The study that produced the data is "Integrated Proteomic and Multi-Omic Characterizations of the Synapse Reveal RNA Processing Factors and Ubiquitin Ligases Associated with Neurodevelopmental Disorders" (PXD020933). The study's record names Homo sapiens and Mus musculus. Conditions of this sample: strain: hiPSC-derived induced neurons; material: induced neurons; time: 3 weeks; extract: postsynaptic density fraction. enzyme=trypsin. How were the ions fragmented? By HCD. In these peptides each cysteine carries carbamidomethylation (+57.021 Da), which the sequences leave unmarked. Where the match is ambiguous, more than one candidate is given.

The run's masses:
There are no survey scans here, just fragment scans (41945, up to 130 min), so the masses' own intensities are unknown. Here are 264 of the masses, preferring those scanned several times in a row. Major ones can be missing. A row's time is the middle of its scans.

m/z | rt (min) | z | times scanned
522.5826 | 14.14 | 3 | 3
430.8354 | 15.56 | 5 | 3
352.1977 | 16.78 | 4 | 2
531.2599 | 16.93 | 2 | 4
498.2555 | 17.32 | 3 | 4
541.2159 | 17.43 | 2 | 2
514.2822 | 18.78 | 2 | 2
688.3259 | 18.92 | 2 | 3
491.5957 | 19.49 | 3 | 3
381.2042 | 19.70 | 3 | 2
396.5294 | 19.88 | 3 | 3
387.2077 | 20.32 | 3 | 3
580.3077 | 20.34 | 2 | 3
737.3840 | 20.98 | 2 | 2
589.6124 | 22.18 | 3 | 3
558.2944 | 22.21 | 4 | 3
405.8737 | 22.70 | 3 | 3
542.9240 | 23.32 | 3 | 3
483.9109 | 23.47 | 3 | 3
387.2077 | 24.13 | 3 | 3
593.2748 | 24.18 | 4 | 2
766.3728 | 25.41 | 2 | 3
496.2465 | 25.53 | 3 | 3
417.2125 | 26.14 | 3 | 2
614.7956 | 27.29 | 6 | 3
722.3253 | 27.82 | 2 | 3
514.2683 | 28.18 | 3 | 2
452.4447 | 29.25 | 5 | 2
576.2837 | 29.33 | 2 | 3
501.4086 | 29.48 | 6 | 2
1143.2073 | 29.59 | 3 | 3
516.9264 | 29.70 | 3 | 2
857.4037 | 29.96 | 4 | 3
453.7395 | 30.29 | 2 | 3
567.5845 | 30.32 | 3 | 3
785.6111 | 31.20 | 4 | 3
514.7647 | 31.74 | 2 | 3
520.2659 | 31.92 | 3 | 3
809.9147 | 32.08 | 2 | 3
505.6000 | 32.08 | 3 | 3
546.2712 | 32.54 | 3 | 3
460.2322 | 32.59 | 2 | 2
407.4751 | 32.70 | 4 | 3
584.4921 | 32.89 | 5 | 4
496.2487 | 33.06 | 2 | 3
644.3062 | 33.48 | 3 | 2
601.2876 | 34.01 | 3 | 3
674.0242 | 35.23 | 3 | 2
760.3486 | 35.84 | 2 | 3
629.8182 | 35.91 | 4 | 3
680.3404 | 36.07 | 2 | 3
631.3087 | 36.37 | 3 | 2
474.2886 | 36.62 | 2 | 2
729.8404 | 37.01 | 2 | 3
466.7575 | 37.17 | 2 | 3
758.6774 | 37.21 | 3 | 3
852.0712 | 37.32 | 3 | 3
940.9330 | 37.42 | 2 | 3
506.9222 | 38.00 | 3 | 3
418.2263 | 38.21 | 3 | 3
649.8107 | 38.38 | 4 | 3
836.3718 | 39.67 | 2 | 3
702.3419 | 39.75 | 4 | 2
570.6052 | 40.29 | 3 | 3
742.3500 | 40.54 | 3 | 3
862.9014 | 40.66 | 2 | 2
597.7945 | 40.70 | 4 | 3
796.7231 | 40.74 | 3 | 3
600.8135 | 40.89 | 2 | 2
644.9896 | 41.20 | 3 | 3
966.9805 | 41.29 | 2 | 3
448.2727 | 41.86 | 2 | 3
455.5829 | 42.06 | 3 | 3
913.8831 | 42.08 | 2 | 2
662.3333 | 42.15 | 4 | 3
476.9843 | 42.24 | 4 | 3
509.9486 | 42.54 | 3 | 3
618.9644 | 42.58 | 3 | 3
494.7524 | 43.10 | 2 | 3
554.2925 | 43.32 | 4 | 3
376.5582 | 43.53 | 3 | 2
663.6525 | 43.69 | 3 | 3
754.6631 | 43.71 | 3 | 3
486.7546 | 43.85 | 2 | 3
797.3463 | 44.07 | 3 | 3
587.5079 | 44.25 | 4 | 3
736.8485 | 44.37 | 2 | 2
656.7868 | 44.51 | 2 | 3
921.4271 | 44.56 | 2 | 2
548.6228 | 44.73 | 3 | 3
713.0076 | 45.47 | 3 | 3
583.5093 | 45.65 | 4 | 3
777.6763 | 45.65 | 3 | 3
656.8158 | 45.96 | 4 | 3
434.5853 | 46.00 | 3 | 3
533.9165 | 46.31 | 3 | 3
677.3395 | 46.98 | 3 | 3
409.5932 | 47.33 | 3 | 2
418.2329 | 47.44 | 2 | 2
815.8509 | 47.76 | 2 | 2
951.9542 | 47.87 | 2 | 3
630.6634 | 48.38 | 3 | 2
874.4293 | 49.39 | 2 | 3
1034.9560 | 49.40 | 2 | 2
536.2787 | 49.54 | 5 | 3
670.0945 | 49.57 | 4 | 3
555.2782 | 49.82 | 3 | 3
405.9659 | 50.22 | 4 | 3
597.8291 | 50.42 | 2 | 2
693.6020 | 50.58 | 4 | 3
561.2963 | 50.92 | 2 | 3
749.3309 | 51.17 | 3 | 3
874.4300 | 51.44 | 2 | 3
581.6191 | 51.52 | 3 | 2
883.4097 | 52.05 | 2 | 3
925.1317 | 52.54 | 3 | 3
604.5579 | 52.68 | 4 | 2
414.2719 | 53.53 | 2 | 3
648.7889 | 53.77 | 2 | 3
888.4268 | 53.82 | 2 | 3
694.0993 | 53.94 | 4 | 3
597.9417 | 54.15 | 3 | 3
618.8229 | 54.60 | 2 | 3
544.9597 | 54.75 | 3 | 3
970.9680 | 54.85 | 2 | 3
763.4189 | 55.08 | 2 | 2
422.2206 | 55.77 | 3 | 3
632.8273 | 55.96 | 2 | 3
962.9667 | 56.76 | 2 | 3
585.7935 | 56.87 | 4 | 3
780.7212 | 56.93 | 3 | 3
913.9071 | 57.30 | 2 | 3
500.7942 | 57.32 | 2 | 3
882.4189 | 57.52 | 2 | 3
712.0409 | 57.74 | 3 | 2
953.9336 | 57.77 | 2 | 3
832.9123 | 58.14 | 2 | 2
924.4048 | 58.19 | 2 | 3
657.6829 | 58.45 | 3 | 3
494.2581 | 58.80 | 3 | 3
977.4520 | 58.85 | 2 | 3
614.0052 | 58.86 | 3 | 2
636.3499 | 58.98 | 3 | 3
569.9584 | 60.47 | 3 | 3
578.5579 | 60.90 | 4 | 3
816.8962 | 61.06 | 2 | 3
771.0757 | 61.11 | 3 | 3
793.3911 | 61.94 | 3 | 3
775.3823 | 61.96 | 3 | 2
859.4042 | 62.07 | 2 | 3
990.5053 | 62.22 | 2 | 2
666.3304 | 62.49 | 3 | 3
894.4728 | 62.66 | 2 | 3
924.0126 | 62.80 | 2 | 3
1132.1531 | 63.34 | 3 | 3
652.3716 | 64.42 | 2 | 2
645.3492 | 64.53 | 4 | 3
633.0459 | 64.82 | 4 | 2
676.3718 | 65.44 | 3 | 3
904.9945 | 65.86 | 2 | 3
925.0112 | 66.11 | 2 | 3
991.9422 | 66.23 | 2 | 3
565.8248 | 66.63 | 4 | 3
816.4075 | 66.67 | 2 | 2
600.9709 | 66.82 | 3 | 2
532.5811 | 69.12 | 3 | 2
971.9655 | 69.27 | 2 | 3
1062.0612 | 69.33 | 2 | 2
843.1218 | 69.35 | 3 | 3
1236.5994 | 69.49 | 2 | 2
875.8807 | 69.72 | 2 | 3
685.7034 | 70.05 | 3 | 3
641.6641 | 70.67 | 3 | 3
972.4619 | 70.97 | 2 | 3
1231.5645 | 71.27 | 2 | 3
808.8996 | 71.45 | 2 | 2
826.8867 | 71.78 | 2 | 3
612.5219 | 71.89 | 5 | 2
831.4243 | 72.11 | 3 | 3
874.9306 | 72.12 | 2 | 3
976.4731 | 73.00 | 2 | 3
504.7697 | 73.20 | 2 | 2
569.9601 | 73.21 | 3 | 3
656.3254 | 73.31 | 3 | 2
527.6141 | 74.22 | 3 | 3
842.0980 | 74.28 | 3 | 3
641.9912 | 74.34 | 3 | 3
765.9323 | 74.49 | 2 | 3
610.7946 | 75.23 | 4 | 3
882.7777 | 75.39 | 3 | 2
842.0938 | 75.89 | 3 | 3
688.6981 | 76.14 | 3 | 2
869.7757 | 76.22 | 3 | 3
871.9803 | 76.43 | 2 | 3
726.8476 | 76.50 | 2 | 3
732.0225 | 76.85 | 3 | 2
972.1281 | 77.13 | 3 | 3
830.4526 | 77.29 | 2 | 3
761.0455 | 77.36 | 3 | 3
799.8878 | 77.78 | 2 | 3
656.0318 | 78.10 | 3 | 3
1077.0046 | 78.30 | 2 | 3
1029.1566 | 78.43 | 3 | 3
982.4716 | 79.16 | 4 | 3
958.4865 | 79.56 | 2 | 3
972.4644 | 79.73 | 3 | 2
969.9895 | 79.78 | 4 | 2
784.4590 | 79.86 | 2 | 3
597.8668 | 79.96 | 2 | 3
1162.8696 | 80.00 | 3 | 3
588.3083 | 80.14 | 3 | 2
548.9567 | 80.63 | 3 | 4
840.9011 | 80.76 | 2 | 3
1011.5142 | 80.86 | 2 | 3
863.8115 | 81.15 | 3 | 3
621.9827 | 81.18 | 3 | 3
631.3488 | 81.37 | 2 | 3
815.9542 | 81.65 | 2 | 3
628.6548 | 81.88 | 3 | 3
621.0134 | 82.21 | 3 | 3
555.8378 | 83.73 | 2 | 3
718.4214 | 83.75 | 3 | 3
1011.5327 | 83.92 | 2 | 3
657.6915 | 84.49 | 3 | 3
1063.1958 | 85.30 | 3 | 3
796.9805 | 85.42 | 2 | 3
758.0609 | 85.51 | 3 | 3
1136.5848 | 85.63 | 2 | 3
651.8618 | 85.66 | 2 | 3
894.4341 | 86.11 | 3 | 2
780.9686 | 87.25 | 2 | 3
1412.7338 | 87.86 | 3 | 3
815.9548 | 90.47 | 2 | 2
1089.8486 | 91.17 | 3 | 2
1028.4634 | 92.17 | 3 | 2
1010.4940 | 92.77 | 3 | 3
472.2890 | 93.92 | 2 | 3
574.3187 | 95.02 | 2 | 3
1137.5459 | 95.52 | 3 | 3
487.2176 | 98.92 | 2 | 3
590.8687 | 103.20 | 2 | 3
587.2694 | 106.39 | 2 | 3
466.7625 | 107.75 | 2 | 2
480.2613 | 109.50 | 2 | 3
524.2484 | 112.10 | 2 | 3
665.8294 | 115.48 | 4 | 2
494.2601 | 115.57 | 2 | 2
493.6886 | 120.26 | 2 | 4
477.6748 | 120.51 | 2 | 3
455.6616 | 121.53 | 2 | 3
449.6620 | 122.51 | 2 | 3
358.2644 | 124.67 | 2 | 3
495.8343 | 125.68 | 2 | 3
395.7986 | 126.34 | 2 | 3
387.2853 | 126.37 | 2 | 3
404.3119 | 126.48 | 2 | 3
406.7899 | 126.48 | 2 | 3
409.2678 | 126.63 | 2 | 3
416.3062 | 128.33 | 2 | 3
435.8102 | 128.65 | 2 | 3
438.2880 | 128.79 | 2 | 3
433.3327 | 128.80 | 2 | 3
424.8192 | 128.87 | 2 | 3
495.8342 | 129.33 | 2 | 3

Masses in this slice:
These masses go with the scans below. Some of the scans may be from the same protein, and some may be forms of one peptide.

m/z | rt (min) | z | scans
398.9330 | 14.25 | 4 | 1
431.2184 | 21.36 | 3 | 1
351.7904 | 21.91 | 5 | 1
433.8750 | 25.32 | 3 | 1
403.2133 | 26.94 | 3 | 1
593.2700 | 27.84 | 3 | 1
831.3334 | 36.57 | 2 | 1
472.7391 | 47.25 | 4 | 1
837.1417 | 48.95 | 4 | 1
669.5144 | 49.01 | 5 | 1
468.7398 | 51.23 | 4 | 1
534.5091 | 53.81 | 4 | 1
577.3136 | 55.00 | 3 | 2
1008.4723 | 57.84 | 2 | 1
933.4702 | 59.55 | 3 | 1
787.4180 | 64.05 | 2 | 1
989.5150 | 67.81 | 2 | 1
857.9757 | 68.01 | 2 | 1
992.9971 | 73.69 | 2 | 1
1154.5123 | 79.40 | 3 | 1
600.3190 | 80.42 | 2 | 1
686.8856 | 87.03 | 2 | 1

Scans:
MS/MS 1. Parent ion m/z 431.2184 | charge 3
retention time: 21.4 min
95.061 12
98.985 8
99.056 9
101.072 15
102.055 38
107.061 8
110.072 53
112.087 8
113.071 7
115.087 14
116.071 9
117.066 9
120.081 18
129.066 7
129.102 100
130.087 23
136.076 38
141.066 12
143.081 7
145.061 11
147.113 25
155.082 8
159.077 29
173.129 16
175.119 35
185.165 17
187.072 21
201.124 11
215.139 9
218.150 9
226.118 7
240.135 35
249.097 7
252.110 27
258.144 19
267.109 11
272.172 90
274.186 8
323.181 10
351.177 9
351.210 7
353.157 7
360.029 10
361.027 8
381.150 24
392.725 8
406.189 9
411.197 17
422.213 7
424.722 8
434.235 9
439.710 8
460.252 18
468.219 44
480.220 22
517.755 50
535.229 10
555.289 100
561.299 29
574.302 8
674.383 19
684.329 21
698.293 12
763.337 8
Matched peaks: y(1) at 175.119, y(2) at 272.172, y(5) at 555.289, y(6) at 684.329, y(7)^2+ at 411.197, y(8)^2+ at 439.710, y(9)^2+ at 468.219, y(10)^2+ at 517.755, y(11)^2+ at 574.302, b(2) at 145.061, b(3) at 258.144, b(3)-18 at 240.135, a(2) at 117.066, internal GGH at 252.110, internal VGGH at 351.177, internal GGHE at 381.150, immonium E at 102.055, immonium H at 110.072, immonium R-17 at 112.087
Putative IDs:
  GSIVGGHEPGEPR (99%)

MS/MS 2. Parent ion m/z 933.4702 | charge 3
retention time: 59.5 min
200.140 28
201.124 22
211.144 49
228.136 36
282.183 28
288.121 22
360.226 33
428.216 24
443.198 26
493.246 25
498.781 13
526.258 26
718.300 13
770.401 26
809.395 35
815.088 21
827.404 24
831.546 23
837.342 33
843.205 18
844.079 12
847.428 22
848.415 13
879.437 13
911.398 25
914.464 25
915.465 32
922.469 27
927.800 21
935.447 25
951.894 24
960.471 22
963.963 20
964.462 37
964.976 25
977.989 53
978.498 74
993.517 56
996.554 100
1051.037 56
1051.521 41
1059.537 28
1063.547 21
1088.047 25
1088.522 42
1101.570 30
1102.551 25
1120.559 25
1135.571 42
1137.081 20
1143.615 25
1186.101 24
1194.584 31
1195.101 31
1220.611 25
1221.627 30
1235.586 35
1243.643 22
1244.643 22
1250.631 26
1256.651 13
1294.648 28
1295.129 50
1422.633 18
Matched peaks: y(10) at 996.554, y(10)^2+ at 498.781, y(17)^2+ at 879.437, y(19)^2+ at 978.498, y(21)^2+ at 1088.522, y(25)^2+ at 1250.631, y(27)^3+ at 914.464, y(12)-17 at 1221.627, y(16)-17^2+ at 827.404, y(20)-17^2+ at 1051.521, b(6)-17 at 493.246, b(10)-18 at 922.469, precursor-17^3+ at 927.800, internal GLG at 228.136
Putative IDs:
  GLQGPGLGYPTSSTEDLQ(deam)PGHSSASLIK (20%)
  GLQ(deam)GPGLGYPTSSTEDLQPGHSSASLIK (20%)
  GLQGPGLGYPTSSTEDLQPGHSSASLIK picked at isotope +1 (15%)
  something else (45%)

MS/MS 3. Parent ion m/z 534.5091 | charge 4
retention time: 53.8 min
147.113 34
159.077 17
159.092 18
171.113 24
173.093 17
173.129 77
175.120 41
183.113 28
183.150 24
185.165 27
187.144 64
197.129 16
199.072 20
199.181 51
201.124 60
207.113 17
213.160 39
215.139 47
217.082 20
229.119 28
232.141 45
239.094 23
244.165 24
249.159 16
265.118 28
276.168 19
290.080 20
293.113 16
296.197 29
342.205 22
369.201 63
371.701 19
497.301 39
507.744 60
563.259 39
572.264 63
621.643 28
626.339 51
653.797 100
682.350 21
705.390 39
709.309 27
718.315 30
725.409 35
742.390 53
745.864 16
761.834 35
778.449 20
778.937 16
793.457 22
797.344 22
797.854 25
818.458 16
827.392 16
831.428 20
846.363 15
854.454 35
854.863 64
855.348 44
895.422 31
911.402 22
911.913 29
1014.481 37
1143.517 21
Matched peaks: y(1) at 175.120, y(2) at 232.141, y(3) at 369.201, y(4) at 497.301, y(5) at 626.339, y(6) at 725.409, y(7) at 854.454, y(8) at 1014.481, y(8)^2+ at 507.744, y(9) at 1143.517, y(9)^2+ at 572.264, y(10)^2+ at 653.797, y(11)^2+ at 718.315, y(12)^2+ at 761.834, y(13)^2+ at 797.344, y(14)^2+ at 854.863, y(15)^2+ at 911.402, b(2) at 201.124, y(9)-18^2+ at 563.259, y(11)-18^2+ at 709.309, y(14)-17^2+ at 846.363, b(2)-18 at 183.113, b(3)-18 at 296.197, a(2) at 173.129, internal AS at 159.077, internal TL-28 at 187.144, internal TL-18 at 197.129, internal SE-18 at 199.072, internal TL at 215.139, internal SE at 217.082, internal LD at 229.119, internal EY-28 at 265.118, internal EC at 290.080, internal EY at 293.113, internal LLD at 342.205
Putative IDs:
  VTLLDASEYECEVEKHGR (99%)

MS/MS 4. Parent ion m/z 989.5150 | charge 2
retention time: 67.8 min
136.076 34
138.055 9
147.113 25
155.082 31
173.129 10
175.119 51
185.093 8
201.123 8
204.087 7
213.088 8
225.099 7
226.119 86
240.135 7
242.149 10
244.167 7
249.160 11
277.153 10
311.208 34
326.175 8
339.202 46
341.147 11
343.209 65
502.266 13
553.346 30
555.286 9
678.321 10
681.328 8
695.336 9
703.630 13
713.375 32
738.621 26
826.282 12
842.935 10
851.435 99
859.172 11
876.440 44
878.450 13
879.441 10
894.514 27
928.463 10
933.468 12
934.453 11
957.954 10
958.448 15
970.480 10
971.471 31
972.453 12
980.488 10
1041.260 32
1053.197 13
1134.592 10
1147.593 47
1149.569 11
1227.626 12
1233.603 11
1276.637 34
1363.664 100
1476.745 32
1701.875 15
Matched peaks: y(1) at 175.119, y(3) at 343.209, y(5) at 553.346, y(6) at 713.375, y(7) at 876.440, y(10) at 1147.593, y(11) at 1276.637, y(12) at 1363.664, y(13) at 1476.745, y(16) at 1701.875, y(16)^2+ at 851.435, b(2) at 277.153, b(5) at 502.266, a(2) at 249.160, internal PG at 155.082, internal IS-28 at 173.129, internal IS at 201.123, internal PGA at 226.119, internal GAI at 242.149, internal PGAI at 339.202, immonium Y at 136.076
Putative IDs:
  IYPGAISEGTIYCPIPAR (99%)

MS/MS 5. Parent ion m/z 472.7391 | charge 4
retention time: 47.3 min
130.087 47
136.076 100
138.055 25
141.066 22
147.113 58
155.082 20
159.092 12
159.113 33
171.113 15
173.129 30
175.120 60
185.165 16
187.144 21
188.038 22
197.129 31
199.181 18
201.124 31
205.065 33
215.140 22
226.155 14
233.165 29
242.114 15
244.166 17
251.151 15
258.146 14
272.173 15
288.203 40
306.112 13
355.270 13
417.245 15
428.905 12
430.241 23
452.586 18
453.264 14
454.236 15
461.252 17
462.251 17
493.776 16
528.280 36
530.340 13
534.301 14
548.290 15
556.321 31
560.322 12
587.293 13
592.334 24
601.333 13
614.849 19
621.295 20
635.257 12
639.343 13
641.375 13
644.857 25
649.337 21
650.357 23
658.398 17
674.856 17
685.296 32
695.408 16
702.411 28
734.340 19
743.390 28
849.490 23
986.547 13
Matched peaks: y(1) at 147.113, y(6) at 702.411, y(7) at 849.490, y(8) at 986.547, y(8)^2+ at 493.776, y(11)^2+ at 650.357, y(13)^2+ at 743.390, y(14)^3+ at 528.280, b(2) at 205.065, b(3) at 306.112, y(1)-17 at 130.087, b(2)-64 at 141.066, b(3)-64 at 242.114
Putative IDs:
  GM(ox)TPGEAEIHFLENAKK (99%)

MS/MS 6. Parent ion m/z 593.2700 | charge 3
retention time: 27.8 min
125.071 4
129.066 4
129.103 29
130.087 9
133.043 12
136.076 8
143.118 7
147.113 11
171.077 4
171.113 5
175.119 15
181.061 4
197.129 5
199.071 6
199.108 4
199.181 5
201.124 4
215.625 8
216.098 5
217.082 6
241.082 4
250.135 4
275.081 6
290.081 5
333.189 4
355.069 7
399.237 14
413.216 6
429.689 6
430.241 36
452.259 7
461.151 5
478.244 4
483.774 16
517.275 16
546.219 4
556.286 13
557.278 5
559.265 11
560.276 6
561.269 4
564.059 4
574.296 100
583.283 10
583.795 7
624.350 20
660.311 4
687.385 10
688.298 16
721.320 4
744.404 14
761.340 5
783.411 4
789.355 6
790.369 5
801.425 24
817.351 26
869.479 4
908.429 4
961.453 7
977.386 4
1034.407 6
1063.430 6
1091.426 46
Matched peaks: y(1) at 175.119, y(3) at 333.189, y(4) at 430.241, y(4)^2+ at 215.625, y(5) at 517.275, y(6) at 574.296, y(7) at 687.385, y(8) at 744.404, y(9) at 801.425, y(10) at 961.453, b(3) at 399.237, b(4) at 559.265, b(6) at 817.351, b(7) at 977.386, b(8) at 1034.407, b(9) at 1091.426, b(9)^2+ at 546.219, y(4)-17 at 413.216, y(5)-18^2+ at 250.135, y(6)-18 at 556.286, y(9)-18 at 783.411, a(6) at 789.355, a(9) at 1063.430, internal GL-28 at 143.118, internal GL at 171.113, internal PT at 199.108, internal CGG at 275.081, internal EC at 290.081, immonium C(cam) at 133.043
Putative IDs:
  RLECEECGGLGSPTGR (99%)

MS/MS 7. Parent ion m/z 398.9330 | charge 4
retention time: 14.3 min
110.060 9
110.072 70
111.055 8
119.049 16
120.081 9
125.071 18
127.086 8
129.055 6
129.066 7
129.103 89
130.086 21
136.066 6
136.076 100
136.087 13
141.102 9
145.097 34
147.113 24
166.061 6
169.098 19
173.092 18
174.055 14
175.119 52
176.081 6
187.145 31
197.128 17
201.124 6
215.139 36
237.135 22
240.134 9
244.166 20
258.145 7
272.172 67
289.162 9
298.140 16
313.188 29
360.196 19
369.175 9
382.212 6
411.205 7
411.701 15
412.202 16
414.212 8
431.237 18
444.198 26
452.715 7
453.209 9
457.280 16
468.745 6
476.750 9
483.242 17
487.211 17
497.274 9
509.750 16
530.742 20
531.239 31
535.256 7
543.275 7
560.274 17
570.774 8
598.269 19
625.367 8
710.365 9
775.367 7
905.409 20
Matched peaks: -
Putative IDs: not identified

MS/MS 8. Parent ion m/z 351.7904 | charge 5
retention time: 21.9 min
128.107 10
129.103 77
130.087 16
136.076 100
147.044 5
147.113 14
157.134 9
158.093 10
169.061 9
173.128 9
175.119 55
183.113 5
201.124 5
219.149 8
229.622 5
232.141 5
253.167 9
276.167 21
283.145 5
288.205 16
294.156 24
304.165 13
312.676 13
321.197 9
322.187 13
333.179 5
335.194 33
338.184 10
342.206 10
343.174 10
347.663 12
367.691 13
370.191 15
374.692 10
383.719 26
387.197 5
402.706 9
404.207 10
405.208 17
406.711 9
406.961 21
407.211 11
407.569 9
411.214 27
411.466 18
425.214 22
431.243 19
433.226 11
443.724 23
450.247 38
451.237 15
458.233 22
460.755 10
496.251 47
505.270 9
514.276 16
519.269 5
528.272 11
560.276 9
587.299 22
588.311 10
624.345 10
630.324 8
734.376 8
Matched peaks: y(1) at 175.119, y(2) at 322.187, y(3) at 450.247, y(4) at 587.299, y(4)^2+ at 294.156, y(5) at 734.376, y(5)^2+ at 367.691, b(5)^2+ at 335.194, b(6)^2+ at 383.719, b(8)^2+ at 460.755, y(1)-17 at 158.093, y(3)-17 at 433.226, b(2)-17 at 253.167, b(4)-17 at 496.251
Putative IDs:
  IRENRPPGTFHQFR (99%)

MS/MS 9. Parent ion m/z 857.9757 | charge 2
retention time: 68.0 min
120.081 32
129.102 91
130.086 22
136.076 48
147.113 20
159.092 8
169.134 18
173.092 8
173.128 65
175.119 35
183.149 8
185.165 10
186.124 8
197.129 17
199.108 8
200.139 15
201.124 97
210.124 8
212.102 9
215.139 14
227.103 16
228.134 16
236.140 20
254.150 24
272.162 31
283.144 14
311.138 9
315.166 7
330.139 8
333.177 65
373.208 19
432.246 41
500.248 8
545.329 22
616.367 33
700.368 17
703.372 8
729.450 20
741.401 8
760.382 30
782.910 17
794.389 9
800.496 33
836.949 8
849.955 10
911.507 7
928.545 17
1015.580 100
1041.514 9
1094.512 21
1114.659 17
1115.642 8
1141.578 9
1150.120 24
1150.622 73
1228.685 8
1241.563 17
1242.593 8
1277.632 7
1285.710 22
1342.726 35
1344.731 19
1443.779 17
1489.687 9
Matched peaks: y(1) at 147.113, y(3) at 333.177, y(4) at 432.246, y(5) at 545.329, y(6) at 616.367, y(7) at 729.450, y(9) at 928.545, y(10) at 1015.580, y(12) at 1228.685, y(13) at 1285.710, y(14) at 1342.726, y(15) at 1443.779, b(2) at 201.124, b(3) at 272.162, b(4) at 373.208, b(8) at 700.368, y(1)-18 at 129.102, y(1)-17 at 130.086, y(3)-18 at 315.166, b(3)-18 at 254.150, a(2) at 173.128, internal AT at 173.092, internal TGGN at 330.139
Putative IDs:
  SLATGGNVSQALALVGEK (99%)

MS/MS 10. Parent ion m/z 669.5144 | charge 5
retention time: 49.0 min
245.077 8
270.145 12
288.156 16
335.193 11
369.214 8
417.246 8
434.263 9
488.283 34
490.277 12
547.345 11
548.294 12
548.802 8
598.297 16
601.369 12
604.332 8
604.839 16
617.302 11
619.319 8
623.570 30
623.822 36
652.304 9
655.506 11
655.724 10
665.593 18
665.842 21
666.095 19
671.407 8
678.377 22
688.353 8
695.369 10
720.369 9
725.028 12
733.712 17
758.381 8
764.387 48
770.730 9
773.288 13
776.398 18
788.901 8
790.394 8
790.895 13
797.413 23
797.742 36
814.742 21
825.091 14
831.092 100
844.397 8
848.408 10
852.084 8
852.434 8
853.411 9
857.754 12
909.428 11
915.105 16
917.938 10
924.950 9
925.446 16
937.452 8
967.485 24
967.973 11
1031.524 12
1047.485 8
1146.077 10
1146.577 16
Matched peaks: y(3) at 417.246, y(4) at 488.283, y(5) at 601.369, y(10)^2+ at 604.839, y(11)^2+ at 678.377, y(17)^3+ at 695.369, y(18)^3+ at 733.712, y(19)^3+ at 776.398, y(20)^3+ at 814.742, y(21)^3+ at 857.754, y(23)^3+ at 915.105, a(3) at 270.145
Putative IDs:
  APESDTGDEDQDQERDTVFLKDNHLAIER (85%)
  something else (15%)
Probable second peptide in the scan: SVTVTQKVEEHEETFEEKLVSTK, 4+, precursor 670.09. Ions: b(3) at 288.156, y(3) at 335.193, y(4) at 434.263, y(5) at 547.345

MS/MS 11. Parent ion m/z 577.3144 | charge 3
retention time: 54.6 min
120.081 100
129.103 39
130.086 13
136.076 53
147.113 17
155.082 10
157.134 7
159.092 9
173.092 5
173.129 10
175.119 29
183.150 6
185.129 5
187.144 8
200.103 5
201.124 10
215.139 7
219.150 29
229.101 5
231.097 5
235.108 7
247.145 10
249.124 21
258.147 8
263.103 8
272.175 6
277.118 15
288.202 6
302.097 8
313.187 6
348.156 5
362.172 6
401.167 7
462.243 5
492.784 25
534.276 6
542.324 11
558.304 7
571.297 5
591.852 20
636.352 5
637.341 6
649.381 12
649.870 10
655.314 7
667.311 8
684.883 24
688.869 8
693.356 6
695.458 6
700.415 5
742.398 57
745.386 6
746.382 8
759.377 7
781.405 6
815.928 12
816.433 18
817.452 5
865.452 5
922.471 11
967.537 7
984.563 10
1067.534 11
Matched peaks: y(1) at 175.119, y(9) at 984.563, y(9)^2+ at 492.784, y(11)^2+ at 591.852, y(13)^2+ at 684.883, y(14)^2+ at 742.398, y(15)^2+ at 815.928, b(2) at 247.145, b(3) at 362.172, y(9)-17 at 967.537, a(2) at 219.150, internal FD-28 at 235.108, internal FD at 263.103, internal DAD at 302.097, internal DADV at 401.167, immonium F at 120.081, y(15)^2+ isotope at 816.433
Putative IDs:
  VFDADVVPASGELVRR (90%)

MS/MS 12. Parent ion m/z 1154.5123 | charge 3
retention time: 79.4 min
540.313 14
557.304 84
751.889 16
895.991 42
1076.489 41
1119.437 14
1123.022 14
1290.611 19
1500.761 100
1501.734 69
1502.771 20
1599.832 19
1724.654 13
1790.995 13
Matched peaks: y(5) at 557.304, y(10) at 1076.489, y(12) at 1290.611, y(14) at 1500.761, y(15) at 1599.832
Putative IDs:
  FCAGGSYVGEDCPQWM(ox)VPITISTSEDPNQAK picked at isotope +1 (55%)
  something else (45%)

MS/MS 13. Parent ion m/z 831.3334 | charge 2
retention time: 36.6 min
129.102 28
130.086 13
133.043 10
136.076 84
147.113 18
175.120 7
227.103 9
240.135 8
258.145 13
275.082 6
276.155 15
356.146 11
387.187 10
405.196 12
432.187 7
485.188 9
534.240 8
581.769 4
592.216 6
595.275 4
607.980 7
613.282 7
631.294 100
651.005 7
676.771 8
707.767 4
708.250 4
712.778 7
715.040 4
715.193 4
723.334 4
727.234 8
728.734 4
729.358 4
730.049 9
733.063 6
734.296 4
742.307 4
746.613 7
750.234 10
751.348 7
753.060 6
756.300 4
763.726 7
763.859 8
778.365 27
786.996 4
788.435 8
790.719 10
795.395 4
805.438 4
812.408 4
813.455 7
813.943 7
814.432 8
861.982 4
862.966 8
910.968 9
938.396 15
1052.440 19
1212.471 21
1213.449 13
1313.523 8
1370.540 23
Matched peaks: y(1) at 147.113, y(2) at 276.155, y(3) at 405.196, y(4) at 534.240, y(5) at 631.294, y(6) at 778.365, y(7) at 938.396, y(8) at 1052.440, y(9) at 1212.471, y(10) at 1313.523, y(11) at 1370.540, y(1)-18 at 129.102, y(1)-17 at 130.086, y(2)-18 at 258.145, y(3)-18 at 387.187, y(5)-18 at 613.282, y(11)-18^2+ at 676.771, b(5)-18 at 432.187, b(6)-18 at 592.216, internal PE at 227.103, internal CN at 275.082, internal PEE at 356.146, internal PEEE at 485.188, immonium C(cam) at 133.043, immonium Y at 136.076
Putative IDs:
  AGYGTCNCFPEEEK (99%)

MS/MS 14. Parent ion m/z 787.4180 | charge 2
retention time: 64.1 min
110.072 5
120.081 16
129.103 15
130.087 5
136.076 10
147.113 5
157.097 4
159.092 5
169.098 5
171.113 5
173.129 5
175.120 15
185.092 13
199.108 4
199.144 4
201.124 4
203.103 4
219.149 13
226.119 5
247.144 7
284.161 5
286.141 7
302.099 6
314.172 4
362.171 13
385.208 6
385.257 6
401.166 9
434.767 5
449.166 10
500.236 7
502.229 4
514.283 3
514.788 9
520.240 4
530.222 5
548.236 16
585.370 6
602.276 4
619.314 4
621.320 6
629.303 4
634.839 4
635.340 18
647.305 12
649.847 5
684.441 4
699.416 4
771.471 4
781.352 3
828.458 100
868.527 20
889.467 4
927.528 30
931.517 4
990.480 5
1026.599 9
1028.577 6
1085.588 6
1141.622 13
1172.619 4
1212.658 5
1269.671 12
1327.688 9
Relative to scan 11, the neutral mass is about 156.10 Da lighter. Shared peaks include that scan's b(2), b(3) and y(1). Shifted by that mass: that scan's y(9) to 828.458 (y(8) here).
Matched peaks: y(1) at 175.120, y(8) at 828.458, y(9) at 927.528, y(10) at 1026.599, y(11) at 1141.622, y(12) at 1212.658, y(13) at 1327.688, b(2) at 247.144, b(3) at 362.171, b(5) at 548.236, b(6) at 647.305, b(5)-18 at 530.222, a(2) at 219.149, a(5) at 520.240, a(6) at 619.314, internal PA at 169.098, internal VV at 199.144, internal ADV at 286.141, internal DAD at 302.099, internal DVV at 314.172, internal ADVV at 385.208, internal DADV at 401.166, internal FDAD at 449.166, immonium F at 120.081
Putative IDs:
  VFDADVVPASGELVR (99%)
Probable second peptide in the scan: NKPYISWPSSGGSEPSVTVPLR, 3+, precursor 786.74. Ions: y(3) at 385.257, y(5) at 585.370, y(6) at 684.441, y(7) at 771.471, y(8) at 868.527

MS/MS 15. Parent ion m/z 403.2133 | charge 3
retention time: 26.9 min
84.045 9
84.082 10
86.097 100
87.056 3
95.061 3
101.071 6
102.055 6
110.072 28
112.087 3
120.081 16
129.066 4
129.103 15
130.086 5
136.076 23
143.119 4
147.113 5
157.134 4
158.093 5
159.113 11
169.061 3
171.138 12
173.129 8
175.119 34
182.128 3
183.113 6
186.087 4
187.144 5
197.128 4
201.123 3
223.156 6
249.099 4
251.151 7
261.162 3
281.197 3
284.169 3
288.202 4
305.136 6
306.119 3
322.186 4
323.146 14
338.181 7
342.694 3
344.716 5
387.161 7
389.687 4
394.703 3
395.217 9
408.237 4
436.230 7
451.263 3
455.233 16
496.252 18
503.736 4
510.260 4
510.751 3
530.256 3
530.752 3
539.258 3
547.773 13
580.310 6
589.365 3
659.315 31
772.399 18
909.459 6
Matched peaks: y(1) at 175.119, y(2) at 338.181, y(4) at 496.252, y(5) at 659.315, y(6) at 772.399, y(7) at 909.459, y(7)^2+ at 455.233, y(9)^2+ at 547.773, b(4) at 436.230, y(1)-17 at 158.093, y(8)-18^2+ at 510.260, y(8)-17^2+ at 510.751, y(9)-17^2+ at 539.258, a(2) at 143.119, a(4) at 408.237, internal GQ at 186.087, internal HL-28 at 223.156, internal HL at 251.151, internal GQH at 323.146, immonium Q-17 at 84.045, immonium L/I at 86.097, immonium Q at 101.071, immonium H at 110.072, immonium R-17 at 112.087, immonium Y at 136.076
Putative IDs:
  LGQHLYGTYR (99%)

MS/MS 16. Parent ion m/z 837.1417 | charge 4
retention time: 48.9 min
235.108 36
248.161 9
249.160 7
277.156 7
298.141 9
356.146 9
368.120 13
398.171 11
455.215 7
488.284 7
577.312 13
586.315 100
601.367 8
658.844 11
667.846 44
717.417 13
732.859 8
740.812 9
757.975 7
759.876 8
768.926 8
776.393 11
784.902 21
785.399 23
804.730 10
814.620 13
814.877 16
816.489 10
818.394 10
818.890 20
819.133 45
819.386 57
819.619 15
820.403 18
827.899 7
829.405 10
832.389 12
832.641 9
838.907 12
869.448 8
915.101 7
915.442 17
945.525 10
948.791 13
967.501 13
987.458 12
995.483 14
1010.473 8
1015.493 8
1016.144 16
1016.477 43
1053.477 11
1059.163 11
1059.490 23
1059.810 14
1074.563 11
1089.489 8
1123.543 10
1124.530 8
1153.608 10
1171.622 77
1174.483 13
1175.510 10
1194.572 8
Matched peaks: y(4) at 488.284, y(5) at 601.367, y(8) at 967.501, y(19)^3+ at 776.393, y(23)^3+ at 915.101, y(24)^3+ at 948.791, y(26)^3+ at 1016.144, y(27)^3+ at 1059.163, b(3) at 298.141, precursor-17^4+ at 832.389, precursor-17^4+ isotope at 832.641, y(23)^3+ isotope at 915.442, y(26)^3+ isotope at 1016.477, y(27)^3+ isotope at 1059.490
Putative IDs:
  APESDTGDEDQDQERDTVFLKDNHLAIER picked at isotope +2 (80%)
  something else (20%)

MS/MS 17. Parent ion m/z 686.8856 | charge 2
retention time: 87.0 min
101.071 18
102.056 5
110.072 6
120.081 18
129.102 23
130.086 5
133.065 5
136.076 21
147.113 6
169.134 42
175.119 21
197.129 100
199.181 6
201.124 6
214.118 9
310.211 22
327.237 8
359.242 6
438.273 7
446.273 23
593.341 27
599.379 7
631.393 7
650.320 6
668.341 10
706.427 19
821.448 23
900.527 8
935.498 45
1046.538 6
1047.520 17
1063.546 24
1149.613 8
Matched peaks: y(1) at 175.119, y(3) at 359.242, y(4) at 446.273, y(5) at 593.341, y(6) at 706.427, y(7) at 821.448, y(8) at 935.498, y(9) at 1063.546, b(2) at 197.129, b(3) at 310.211, b(4) at 438.273, y(9)-17 at 1046.538, b(6)-17 at 650.320, a(2) at 169.134, internal SL at 201.124, immonium Q at 101.071, immonium F at 120.081
Putative IDs:
  (+26)-LGLQNDLFSLAR (85%)
  something else (15%)

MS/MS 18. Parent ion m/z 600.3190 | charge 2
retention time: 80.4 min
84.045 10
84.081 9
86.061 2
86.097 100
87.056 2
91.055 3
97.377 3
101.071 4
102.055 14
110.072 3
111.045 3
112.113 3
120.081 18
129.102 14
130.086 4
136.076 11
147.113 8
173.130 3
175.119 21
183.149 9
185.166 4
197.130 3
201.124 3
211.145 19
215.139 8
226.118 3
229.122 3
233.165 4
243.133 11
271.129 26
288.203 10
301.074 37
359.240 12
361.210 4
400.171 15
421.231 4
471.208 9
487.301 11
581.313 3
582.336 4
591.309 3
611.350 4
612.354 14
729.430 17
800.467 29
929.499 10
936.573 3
Matched peaks: y(1) at 175.119, y(2) at 288.203, y(4) at 487.301, y(6) at 729.430, y(8) at 929.499, b(2) at 271.129, b(4) at 471.208, a(2) at 243.133, precursor-18^2+ at 591.309, immonium E-18 at 84.045, immonium L/I at 86.097, immonium Q at 101.071, immonium E at 102.055
Putative IDs:
  (ac)-VEAEELAQLR (70%)
  (ac)-VEEAELAQLR (30%)
The peaks leave doubt about the order of one residue pair.

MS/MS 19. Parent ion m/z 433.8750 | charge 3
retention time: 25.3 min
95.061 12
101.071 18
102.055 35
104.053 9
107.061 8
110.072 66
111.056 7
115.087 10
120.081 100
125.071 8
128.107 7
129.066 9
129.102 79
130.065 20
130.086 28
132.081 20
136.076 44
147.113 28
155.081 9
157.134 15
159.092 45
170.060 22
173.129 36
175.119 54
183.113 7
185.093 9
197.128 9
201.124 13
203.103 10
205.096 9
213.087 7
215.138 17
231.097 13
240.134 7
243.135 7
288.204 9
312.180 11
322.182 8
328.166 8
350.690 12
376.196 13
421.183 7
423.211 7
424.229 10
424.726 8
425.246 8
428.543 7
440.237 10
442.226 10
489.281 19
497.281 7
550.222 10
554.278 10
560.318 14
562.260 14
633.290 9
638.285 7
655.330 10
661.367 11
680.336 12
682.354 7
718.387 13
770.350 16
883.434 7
Matched peaks: y(1) at 175.119, y(2) at 312.180, y(3) at 440.237, y(4) at 554.278, y(5) at 655.330, y(5)^2+ at 328.166, y(6) at 770.350, y(7) at 883.434, y(7)^2+ at 442.226, y(3)-17 at 423.211, immonium Q at 101.071, immonium E at 102.055, immonium H at 110.072, immonium W at 159.092
Putative IDs:
  WTELDTNQHR (99%)

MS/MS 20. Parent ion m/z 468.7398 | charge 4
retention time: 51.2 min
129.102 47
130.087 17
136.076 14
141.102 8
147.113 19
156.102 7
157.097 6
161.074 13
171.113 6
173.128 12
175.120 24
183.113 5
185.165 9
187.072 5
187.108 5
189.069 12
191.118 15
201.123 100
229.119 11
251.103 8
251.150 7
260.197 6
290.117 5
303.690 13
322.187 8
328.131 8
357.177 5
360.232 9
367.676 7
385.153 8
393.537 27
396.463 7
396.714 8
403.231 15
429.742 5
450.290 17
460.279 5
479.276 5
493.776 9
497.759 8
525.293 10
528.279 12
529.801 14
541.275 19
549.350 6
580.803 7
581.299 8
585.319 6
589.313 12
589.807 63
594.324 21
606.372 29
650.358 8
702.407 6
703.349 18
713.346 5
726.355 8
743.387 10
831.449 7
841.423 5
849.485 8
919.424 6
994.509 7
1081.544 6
Compared with scan 5, this peptide measures about 16.00 Da lighter. Shared peaks include scan 5's y(1), y(6), y(7), y(8)^2+, y(11)^2+, y(13)^2+ and y(14)^3+. Moved by the same mass: that scan's b(2) to 189.069, b(3) to 290.117.
Matched peaks: y(1) at 147.113, y(4) at 460.279, y(6) at 702.407, y(7) at 849.485, y(8)^2+ at 493.776, y(11)^2+ at 650.358, y(13)^2+ at 743.387, y(14)^3+ at 528.279, y(14)^4+ at 396.463, b(2) at 189.069, b(3) at 290.117, y(1)-18 at 129.102, y(1)-17 at 130.087, a(2) at 161.074, y(14)^4+ isotope at 396.714
Putative IDs:
  GMTPGEAEIHFLENAKK (90%)

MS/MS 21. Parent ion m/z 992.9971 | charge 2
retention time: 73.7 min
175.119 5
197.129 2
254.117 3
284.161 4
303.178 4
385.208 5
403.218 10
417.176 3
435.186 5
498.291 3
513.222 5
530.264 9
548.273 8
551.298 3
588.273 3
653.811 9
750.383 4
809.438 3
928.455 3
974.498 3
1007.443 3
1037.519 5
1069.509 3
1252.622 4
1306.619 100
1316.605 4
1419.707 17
Matched peaks: y(1) at 175.119, y(4) at 551.298, y(6) at 750.383, y(8) at 1037.519, y(11)^2+ at 653.811, y(12) at 1419.707, b(12) at 1306.619, b(4)-18 at 435.186, b(5)-18 at 548.273, internal TSTL at 403.218
Putative IDs:
  YTSTLLPGDTWAQQTFR (90%)

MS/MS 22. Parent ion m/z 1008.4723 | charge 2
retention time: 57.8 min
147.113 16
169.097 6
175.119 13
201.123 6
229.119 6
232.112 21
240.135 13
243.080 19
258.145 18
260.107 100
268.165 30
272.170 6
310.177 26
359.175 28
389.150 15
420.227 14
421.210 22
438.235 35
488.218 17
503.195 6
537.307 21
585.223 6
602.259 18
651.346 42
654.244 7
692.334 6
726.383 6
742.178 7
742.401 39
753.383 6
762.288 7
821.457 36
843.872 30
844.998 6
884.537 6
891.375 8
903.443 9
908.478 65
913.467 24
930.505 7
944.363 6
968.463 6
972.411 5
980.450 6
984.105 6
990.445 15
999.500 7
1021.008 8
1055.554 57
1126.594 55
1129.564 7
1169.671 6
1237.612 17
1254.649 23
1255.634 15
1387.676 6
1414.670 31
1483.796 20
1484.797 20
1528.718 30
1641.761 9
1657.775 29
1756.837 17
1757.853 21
Matched peaks: y(1) at 147.113, y(2) at 310.177, y(3) at 438.235, y(4) at 537.307, y(5) at 651.346, y(7) at 821.457, y(8) at 908.478, y(9) at 1055.554, y(10) at 1126.594, y(11) at 1254.649, y(12) at 1414.670, y(13) at 1528.718, y(14) at 1657.775, y(15) at 1756.837, b(2) at 260.107, b(3) at 359.175, b(4) at 488.218, b(5) at 602.259, b(6) at 762.288, y(3)-18 at 420.227, y(3)-17 at 421.210, y(11)-17 at 1237.612, b(8)-17 at 944.363, a(2) at 232.112, internal VE-28 at 201.123, internal VE at 229.119, internal SGI-18 at 240.135, internal SGI at 258.145, internal CVE at 389.150, internal CVEN at 503.195, y(15) isotope at 1757.853
Putative IDs:
  VCVENCQAFSGINVQYK (99%)

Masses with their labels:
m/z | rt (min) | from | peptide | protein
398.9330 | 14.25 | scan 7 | unknown | -
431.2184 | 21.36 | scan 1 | GSIVGGHEPGEPR | RET
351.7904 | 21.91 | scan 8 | IRENRPPGTFHQFR | RET
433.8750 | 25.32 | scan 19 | WTELDTNQHR | STRIP1
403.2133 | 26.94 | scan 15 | LGQHLYGTYR | RET
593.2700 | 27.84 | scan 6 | RLECEECGGLGSPTGR | RET
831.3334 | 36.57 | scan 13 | AGYGTCNCFPEEEK | RET
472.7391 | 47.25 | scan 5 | GM(ox)TPGEAEIHFLENAKK | EPB41L1
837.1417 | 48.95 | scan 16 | APESDTGDEDQDQERDTVFLKDNHLAIER picked at isotope +2 (uncertain) | EPB41L1, if the peptide is right
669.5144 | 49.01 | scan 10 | APESDTGDEDQDQERDTVFLKDNHLAIER | EPB41L1
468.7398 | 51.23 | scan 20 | GMTPGEAEIHFLENAKK | EPB41L1
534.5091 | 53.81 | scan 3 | VTLLDASEYECEVEKHGR | EPB41L1
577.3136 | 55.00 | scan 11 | VFDADVVPASGELVRR | RET
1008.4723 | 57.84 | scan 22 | VCVENCQAFSGINVQYK | RET
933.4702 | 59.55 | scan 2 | GLQGPGLGYPTSSTEDLQ(deam)PGHSSASLIK (only a guess) | KIAA1549, if the peptide is right
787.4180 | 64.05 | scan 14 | VFDADVVPASGELVR | RET
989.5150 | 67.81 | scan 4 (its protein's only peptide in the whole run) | IYPGAISEGTIYCPIPAR | MYO9A (rests on one peptide)
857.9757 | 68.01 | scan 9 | SLATGGNVSQALALVGEK | VPS8
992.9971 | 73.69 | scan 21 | YTSTLLPGDTWAQQTFR | RET
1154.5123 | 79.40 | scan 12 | FCAGGSYVGEDCPQWM(ox)VPITISTSEDPNQAK picked at isotope +1 (uncertain) | NPEPPS, if the peptide is right
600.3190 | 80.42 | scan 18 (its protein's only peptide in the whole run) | (ac)-VEAEELAQLR (uncertain) | MIIP, if the peptide is right (rests on one peptide)
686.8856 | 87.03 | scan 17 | (+26)-LGLQNDLFSLAR | NPEPPS

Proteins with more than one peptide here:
- Scans 1, 6, 8, 11, 13, 14, 15, 21 and 22: 9 peptides of Proto-oncogene tyrosine-protein kinase receptor Ret (RET, P07949). These scans cover residues 68-77, 176-189, 298-330, 425-441, 525-540, 588-600 and 604-617 of its 1114 residues.
- Scans 3, 5, 10 and 20: 3 peptides of Band 4.1-like protein 1 (EPB41L1, Q9H4G0). These scans cover residues 101-118, 263-279 and 575-603 of its 881 residues. Scan 16 may belong here too.